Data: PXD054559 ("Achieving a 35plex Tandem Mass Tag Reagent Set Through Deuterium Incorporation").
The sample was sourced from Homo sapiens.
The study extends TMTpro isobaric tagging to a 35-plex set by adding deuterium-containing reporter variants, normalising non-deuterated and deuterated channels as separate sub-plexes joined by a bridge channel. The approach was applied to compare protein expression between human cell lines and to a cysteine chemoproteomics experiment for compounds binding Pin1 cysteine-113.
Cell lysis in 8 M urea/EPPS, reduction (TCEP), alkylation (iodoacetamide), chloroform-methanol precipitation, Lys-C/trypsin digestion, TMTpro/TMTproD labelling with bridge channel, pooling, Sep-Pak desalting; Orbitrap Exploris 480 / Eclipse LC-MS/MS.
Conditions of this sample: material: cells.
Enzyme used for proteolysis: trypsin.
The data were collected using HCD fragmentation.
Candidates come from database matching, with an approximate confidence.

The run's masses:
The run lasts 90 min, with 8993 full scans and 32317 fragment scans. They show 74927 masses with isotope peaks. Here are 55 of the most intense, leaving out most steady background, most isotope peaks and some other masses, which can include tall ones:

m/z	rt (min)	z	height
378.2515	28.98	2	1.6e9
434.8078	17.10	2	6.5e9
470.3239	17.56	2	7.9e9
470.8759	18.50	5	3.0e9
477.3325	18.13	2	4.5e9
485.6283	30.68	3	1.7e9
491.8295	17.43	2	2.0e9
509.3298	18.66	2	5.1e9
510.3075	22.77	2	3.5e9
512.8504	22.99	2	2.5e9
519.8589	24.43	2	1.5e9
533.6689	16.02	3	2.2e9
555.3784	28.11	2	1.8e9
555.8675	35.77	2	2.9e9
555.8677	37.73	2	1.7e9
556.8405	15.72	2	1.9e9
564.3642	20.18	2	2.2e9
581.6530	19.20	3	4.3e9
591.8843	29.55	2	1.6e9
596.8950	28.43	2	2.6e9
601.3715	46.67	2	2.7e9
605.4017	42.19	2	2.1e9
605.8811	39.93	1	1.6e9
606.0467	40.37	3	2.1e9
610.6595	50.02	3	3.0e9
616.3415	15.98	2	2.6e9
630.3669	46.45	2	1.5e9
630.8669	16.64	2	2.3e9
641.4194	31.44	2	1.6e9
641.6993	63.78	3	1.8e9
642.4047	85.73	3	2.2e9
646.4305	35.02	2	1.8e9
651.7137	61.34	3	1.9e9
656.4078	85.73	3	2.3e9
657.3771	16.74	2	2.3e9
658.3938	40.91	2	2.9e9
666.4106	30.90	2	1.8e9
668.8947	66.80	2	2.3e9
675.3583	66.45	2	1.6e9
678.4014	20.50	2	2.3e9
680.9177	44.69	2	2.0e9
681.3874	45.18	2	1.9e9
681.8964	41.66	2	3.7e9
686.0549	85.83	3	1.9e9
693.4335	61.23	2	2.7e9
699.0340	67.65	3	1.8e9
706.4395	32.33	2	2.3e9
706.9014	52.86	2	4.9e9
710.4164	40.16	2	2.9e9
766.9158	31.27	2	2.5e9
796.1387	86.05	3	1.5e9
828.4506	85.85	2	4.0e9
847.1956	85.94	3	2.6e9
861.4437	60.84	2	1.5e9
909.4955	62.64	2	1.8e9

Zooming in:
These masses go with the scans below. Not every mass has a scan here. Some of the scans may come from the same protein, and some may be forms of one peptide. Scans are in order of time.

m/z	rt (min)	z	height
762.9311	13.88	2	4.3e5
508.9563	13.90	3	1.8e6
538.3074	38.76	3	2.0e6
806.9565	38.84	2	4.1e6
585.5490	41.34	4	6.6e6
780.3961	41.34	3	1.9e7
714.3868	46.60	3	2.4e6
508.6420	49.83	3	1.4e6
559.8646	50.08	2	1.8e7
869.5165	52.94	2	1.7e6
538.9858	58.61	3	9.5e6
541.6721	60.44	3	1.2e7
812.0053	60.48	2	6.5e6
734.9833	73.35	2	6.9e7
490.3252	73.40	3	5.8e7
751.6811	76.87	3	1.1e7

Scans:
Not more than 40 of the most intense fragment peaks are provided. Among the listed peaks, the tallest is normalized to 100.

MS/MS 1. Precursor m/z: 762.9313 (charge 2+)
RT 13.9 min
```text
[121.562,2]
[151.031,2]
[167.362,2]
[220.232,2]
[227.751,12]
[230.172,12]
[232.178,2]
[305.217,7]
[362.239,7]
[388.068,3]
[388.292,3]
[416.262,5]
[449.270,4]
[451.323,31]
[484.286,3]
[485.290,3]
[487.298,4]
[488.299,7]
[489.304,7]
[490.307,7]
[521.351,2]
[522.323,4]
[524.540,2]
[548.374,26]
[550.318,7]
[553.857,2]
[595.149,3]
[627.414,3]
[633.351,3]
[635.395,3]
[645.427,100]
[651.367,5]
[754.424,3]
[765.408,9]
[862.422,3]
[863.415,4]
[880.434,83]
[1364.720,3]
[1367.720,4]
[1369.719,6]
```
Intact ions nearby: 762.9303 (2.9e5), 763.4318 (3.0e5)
ID: (tmtpro)-GSTTNDPPK(tmtpro) [0.99]
Source protein: Ribosomal RNA-processing protein 8 (RRP8, O43159)
Matched peaks:
- y1, 451.323
- y2, 548.374
- y3, 645.427
- b1, 362.239
- b2, 449.270
- b3, 550.318
- b4, 651.367
- b5, 765.408
- b6, 880.434
- y3-H2O, 627.414
- b4-H2O, 633.351
- b6-H2O, 862.422
- b6-NH3, 863.415
- a3, 522.323
- precursor-NH3++, 754.424
- whole tag, 305.217

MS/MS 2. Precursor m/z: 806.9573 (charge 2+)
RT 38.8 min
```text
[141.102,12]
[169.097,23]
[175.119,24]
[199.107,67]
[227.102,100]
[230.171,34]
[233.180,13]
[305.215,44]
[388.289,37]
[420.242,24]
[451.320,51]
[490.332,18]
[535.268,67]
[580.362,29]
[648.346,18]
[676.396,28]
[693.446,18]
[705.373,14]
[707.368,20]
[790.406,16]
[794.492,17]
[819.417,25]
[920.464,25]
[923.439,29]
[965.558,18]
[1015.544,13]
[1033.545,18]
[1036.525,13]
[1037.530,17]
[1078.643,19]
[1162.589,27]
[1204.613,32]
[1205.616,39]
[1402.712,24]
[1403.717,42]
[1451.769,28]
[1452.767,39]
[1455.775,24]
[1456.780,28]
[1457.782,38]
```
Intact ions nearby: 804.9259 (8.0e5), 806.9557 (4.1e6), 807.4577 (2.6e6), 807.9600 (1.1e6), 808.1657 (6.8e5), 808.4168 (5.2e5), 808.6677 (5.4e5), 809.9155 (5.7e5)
ID: (tmtpro)-DDLGNTLEK(tmtpro) [0.99]
Source protein: a variant or close relative of Core histone macro-H2A.1 (MACROH2A1, O75367)
Matched peaks:
- y1, 451.320
- y2, 580.362
- y3, 693.446
- y4, 794.492
- y6, 965.558
- y7, 1078.643
- b1, 420.242
- b2, 535.268
- b3, 648.346
- b4, 705.373
- b5, 819.417
- b6, 920.464
- b7, 1033.545
- b8, 1162.589
- b7-H2O, 1015.544
- whole tag, 305.215

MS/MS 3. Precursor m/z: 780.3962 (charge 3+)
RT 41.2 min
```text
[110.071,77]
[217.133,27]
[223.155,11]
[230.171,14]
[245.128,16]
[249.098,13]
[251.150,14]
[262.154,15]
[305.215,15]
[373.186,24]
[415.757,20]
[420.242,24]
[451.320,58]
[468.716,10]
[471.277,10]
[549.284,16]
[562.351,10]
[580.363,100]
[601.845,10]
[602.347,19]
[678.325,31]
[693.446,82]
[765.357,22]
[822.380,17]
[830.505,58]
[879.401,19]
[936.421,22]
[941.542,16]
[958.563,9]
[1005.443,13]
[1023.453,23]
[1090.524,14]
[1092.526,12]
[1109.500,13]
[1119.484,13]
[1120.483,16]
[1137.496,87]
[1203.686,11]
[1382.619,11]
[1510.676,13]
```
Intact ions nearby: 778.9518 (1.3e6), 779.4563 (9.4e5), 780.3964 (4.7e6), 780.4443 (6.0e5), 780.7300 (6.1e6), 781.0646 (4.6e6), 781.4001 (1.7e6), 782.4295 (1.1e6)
ID: (tmtpro)-DEESGGGSNPFQHLEK(tmtpro) [0.99]
Source protein: Coatomer subunit gamma-1 (COPG1, Q9Y678)
Matched peaks:
- y1, 451.320
- y2, 580.363
- y3, 693.446
- y4, 830.505
- y4++, 415.757
- y5, 958.563
- y7++, 601.845
- b1, 420.242
- b2, 549.284
- b3, 678.325
- b4, 765.357
- b5, 822.380
- b6, 879.401
- b7, 936.421
- b8, 1023.453
- b9, 1137.496
- y2-H2O, 562.351
- y5-NH3, 941.542
- y5-NH3++, 471.277
- b8-H2O, 1005.443
- b9-H2O, 1119.484
- a9, 1109.500
- PF-CO internal, 217.133
- HL-CO internal, 223.155
- PF internal, 245.128
- HL internal, 251.150
- PFQ internal, 373.186
- imm. H, 110.071
- whole tag, 305.215
- b9-H2O isotope, 1120.483

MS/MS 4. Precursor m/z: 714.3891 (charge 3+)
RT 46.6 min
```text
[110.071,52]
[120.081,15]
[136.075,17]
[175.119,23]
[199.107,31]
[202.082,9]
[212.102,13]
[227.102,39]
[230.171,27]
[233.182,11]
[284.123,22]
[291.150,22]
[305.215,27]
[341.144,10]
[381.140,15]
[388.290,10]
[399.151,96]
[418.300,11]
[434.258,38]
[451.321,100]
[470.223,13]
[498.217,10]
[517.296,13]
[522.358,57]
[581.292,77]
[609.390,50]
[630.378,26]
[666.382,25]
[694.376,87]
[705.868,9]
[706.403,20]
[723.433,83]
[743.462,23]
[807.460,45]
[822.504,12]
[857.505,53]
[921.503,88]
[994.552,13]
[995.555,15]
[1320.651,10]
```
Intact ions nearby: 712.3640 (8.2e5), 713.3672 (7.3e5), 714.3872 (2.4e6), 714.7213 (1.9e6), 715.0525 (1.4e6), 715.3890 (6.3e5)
ID: (tmtpro)-EM(ox)ILNPEGDVNSAK(tmtpro) [0.90]
Source protein: RNA-binding protein 12 (RBM12, Q9NTZ6)
Matched peaks:
- y1, 451.321
- y2, 522.358
- y3, 609.390
- y4, 723.433
- y5, 822.504
- y7, 994.552
- b1, 434.258
- b2, 581.292
- b3, 694.376
- b4, 807.460
- b5, 921.503
- y4-NH3, 706.403
- b2-CH4SO, 517.296
- b3-CH4SO, 630.378
- b4-CH4SO, 743.462
- b5-CH4SO, 857.505
- a3, 666.382
- PE-CO internal, 199.107
- NS internal, 202.082
- NP internal, 212.102
- PE internal, 227.102
- PEG internal, 284.123
- NPE internal, 341.144
- PEGD internal, 399.151
- PEGDV internal, 498.217
- whole tag, 305.215
- y7 isotope, 995.555

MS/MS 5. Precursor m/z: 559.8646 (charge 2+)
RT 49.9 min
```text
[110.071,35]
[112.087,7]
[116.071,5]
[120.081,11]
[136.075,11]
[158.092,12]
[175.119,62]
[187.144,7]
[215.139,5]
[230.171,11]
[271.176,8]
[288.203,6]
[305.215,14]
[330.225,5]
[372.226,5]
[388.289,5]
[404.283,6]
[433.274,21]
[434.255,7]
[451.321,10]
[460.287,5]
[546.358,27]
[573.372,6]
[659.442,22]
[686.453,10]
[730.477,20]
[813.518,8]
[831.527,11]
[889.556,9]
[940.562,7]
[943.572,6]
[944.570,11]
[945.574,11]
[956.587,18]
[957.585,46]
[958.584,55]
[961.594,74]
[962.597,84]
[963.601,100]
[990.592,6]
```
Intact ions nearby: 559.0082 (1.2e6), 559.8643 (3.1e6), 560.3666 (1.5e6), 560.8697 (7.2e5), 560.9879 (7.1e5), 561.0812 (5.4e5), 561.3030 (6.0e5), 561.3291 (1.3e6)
ID: (tmtpro)-QLLATLR [0.99]
Source protein: Ribosomal RNA-processing protein 8 (RRP8, O43159)
Matched peaks:
- y1, 175.119
- y2, 288.203
- y4, 460.287
- y5, 573.372
- y6, 686.453
- b1, 433.274
- b2, 546.358
- b3, 659.442
- b4, 730.477
- b5, 831.527
- y1-NH3, 158.092
- y2-NH3, 271.176
- y3-NH3, 372.226
- b5-H2O, 813.518
- imm. R-NH3, 112.087
- whole tag, 305.215

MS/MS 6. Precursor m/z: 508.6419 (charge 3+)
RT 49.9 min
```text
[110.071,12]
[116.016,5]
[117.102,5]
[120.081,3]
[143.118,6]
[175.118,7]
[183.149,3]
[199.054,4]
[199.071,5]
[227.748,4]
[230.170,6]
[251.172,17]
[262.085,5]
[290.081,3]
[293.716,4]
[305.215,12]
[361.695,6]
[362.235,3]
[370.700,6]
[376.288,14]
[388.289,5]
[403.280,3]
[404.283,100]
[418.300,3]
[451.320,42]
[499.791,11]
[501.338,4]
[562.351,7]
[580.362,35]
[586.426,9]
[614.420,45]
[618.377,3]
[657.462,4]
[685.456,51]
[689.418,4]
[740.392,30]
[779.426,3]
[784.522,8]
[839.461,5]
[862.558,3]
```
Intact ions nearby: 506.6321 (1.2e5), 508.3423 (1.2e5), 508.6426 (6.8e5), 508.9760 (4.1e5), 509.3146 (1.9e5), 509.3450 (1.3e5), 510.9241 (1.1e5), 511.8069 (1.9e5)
ID: (tmtpro)-VPIAVC(cam)EK(tmtpro) [0.99]
Source protein: 1-phosphatidylinositol 3-phosphate 5-kinase (PIKFYVE, Q9Y2I7)
Matched peaks:
- y1, 451.320
- y2, 580.362
- y3, 740.392
- y3++, 370.700
- y4, 839.461
- b1, 404.283
- b2, 501.338
- b3, 614.420
- b4, 685.456
- b5, 784.522
- y2-H2O, 562.351
- y3-H2O++, 361.695
- a1, 376.288
- a3, 586.426
- a4, 657.462
- C(cam)E-CO internal, 262.085
- C(cam)E internal, 290.081
- whole tag, 305.215

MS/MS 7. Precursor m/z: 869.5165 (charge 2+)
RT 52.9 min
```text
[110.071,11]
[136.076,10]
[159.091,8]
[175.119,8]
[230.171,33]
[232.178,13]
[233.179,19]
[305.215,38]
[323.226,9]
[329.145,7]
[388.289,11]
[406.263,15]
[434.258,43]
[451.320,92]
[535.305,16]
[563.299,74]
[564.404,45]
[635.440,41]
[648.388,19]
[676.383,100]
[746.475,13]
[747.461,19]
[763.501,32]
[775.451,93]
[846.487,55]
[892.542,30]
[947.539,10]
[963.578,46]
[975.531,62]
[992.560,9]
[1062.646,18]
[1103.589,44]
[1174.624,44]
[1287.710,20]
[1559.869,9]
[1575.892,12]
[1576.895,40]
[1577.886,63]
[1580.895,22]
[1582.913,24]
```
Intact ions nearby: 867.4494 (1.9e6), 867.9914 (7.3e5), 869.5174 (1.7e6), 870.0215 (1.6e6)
ID: (tmtpro)-EELVAEQALK(tmtpro) [0.50] or (tmtpro)-EELVAEQAIK(tmtpro) [0.50]
Source protein: eIF5-mimic protein 2 (BZW1, Q7L1Q6) (or a close relative)
Matched peaks for the first candidate:
- y1, 451.320
- y2, 564.404
- y3, 635.440
- y4, 763.501
- y5, 892.542
- y6, 963.578
- y7, 1062.646
- b1, 434.258
- b2, 563.299
- b3, 676.383
- b4, 775.451
- b5, 846.487
- b6, 975.531
- b7, 1103.589
- b8, 1174.624
- b9, 1287.710
- y4-NH3, 746.475
- a1, 406.263
- a2, 535.305
- a3, 648.388
- a4, 747.461
- a6, 947.539
- AEQ internal, 329.145
- whole tag, 305.215

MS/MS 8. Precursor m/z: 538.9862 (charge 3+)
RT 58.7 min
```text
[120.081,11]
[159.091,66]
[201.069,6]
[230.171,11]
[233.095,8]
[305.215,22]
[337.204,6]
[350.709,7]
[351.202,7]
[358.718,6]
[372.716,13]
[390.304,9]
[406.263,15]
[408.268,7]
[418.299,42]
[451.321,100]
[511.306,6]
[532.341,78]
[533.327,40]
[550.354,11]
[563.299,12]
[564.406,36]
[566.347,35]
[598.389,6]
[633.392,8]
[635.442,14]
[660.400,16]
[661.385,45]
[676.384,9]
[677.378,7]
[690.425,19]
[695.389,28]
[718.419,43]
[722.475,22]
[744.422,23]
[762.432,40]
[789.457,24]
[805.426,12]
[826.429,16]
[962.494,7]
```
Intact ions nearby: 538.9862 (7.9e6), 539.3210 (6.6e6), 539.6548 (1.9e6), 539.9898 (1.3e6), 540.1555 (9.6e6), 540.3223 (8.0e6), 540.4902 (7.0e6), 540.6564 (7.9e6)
ID: (tmtpro)-LDQTMSALK(tmtpro) [0.99]
Source protein: SLAIN motif-containing protein 2 (SLAIN2, Q9P270)
Matched peaks:
- y1, 451.321
- y2, 564.406
- y3, 635.442
- y4, 722.475
- b1, 418.299
- b2, 533.327
- b3, 661.385
- b4, 762.432
- b4-H2O, 744.422
- b6-H2O, 962.494
- a1, 390.304
- a3, 633.392
- TM internal, 233.095
- whole tag, 305.215

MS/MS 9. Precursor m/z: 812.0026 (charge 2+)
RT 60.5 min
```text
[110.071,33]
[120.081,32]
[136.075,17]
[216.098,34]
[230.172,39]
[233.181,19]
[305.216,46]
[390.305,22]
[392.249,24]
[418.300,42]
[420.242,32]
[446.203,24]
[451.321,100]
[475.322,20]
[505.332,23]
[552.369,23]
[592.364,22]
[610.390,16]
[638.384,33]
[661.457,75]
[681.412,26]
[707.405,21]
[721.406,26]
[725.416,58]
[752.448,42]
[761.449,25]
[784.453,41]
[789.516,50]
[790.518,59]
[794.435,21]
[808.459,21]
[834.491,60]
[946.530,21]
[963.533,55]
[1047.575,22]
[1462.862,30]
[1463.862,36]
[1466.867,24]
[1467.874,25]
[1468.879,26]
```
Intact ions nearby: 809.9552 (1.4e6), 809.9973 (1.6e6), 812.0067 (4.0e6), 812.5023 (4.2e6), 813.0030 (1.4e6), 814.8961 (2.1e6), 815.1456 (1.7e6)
ID: (tmtpro)-SISLEPLQK(tmtpro) [0.98]
Source protein: Ribosomal biogenesis factor (RBIS, Q8N0T1)
Matched peaks:
- y1, 451.321
- y4, 789.516
- b1, 392.249
- b2, 505.332
- b3, 592.364
- b5, 834.491
- whole tag, 305.216

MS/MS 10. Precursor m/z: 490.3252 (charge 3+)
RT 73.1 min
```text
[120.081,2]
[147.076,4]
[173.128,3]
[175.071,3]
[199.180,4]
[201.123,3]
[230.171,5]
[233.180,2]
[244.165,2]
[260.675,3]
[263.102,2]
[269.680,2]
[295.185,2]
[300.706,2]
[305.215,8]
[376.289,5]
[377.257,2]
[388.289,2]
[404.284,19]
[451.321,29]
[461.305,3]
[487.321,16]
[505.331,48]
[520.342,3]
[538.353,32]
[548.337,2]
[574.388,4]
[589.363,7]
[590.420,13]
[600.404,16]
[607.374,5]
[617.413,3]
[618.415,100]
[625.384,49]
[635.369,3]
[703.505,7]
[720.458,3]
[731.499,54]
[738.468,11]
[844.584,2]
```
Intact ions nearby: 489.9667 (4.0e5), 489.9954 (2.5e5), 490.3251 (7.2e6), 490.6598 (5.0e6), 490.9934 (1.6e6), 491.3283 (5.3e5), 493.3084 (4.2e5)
ID: (tmtpro)-VTLLLSSK(tmtpro) [0.95]
Source protein: RNA-binding protein 12 (RBM12, Q9NTZ6)
Matched peaks:
- y1, 451.321
- y2, 538.353
- y2++, 269.680
- y3, 625.384
- y4, 738.468
- b1, 404.284
- b2, 505.331
- b3, 618.415
- b4, 731.499
- b5, 844.584
- y2-H2O, 520.342
- y2-H2O++, 260.675
- y3-H2O, 607.374
- y4-H2O, 720.458
- b2-H2O, 487.321
- b3-H2O, 600.404
- a1, 376.289
- a3, 590.420
- a4, 703.505
- SS-CO internal, 147.076
- LS-CO internal, 173.128
- SS internal, 175.071
- LS internal, 201.123
- whole tag, 305.215

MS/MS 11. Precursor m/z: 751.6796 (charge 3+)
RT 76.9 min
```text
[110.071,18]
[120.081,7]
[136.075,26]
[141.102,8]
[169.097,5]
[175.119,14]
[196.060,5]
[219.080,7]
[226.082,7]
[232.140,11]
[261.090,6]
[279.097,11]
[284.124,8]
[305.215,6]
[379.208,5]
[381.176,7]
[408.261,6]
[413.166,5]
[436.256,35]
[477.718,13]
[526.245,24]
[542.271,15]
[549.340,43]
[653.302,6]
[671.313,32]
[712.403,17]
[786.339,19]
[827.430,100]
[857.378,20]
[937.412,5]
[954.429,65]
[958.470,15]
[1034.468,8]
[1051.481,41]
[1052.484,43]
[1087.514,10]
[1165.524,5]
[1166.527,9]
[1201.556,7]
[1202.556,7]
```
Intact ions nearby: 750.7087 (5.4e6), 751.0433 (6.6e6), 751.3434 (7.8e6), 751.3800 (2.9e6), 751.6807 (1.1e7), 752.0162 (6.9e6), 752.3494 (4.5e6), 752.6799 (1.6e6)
ID: (tmtpro)-MLYDMENPPADEYFGR isolated at M+1 [0.70] or (tmtpro)-MLYDMEN(deam)PPADEYFGR [0.20]
Source protein: Lipoma-preferred partner (LPP, Q93052)
Matched peaks for the first candidate:
- y1, 175.119
- y2, 232.140
- y3, 379.208
- y4, 542.271
- y5, 671.313
- y6, 786.339
- y7, 857.378
- y8, 954.429
- y8++, 477.718
- y9, 1051.481
- y9++, 526.245
- y10, 1165.524
- b1, 436.256
- b2, 549.340
- b3, 712.403
- b4, 827.430
- b5, 958.470
- b6, 1087.514
- b7, 1201.556
- y5-H2O, 653.302
- y8-NH3, 937.412
- a1, 408.261
- PA-CO internal, 141.102
- PA internal, 169.097
- ME internal, 261.090
- YD internal, 279.097
- PAD internal, 284.124
- PPAD internal, 381.176
- PADE internal, 413.166
- imm. F, 120.081
- imm. Y, 136.075
- whole tag, 305.215
- y9 isotope, 1052.484
- y10 isotope, 1166.527
- b7 isotope, 1202.556

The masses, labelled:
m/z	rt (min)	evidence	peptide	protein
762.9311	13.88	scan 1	(tmtpro)-GSTTNDPPK(tmtpro)	RRP8
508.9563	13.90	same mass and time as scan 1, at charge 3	(tmtpro)-GSTTNDPPK(tmtpro)	RRP8
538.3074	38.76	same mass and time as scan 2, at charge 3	(tmtpro)-DDLGNTLEK(tmtpro)	a variant or close relative of MACROH2A1
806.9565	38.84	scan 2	(tmtpro)-DDLGNTLEK(tmtpro)	a variant or close relative of MACROH2A1
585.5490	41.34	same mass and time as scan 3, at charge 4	(tmtpro)-DEESGGGSNPFQHLEK(tmtpro)	COPG1
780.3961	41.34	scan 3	(tmtpro)-DEESGGGSNPFQHLEK(tmtpro)	COPG1
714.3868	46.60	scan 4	(tmtpro)-EM(ox)ILNPEGDVNSAK(tmtpro)	RBM12
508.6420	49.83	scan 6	(tmtpro)-VPIAVC(cam)EK(tmtpro)	PIKFYVE
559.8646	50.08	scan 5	(tmtpro)-QLLATLR	RRP8
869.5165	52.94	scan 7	(tmtpro)-EELVAEQALK(tmtpro) (I or L uncertain)	BZW1 (or a close relative)
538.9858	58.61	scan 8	(tmtpro)-LDQTMSALK(tmtpro)	SLAIN2
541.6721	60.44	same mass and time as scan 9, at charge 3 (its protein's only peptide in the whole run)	(tmtpro)-SISLEPLQK(tmtpro)	RBIS (rests on one peptide)
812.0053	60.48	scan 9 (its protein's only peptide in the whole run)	(tmtpro)-SISLEPLQK(tmtpro)	RBIS (rests on one peptide)
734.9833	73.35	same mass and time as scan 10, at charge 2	(tmtpro)-VTLLLSSK(tmtpro)	RBM12
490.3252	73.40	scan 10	(tmtpro)-VTLLLSSK(tmtpro)	RBM12
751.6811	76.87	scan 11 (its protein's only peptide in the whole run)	(tmtpro)-MLYDMENPPADEYFGR isolated at M+1 (uncertain)	LPP (rests on one peptide)

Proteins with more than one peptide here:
- Scans 1 and 5: 2 peptides of Ribosomal RNA-processing protein 8 (RRP8, O43159). These scans cover residues 39-45 and 161-169 of its 456 residues.
- Scans 4 and 10: 2 peptides of RNA-binding protein 12 (RBM12, Q9NTZ6). These scans cover residues 69-76 and 530-543 of its 932 residues.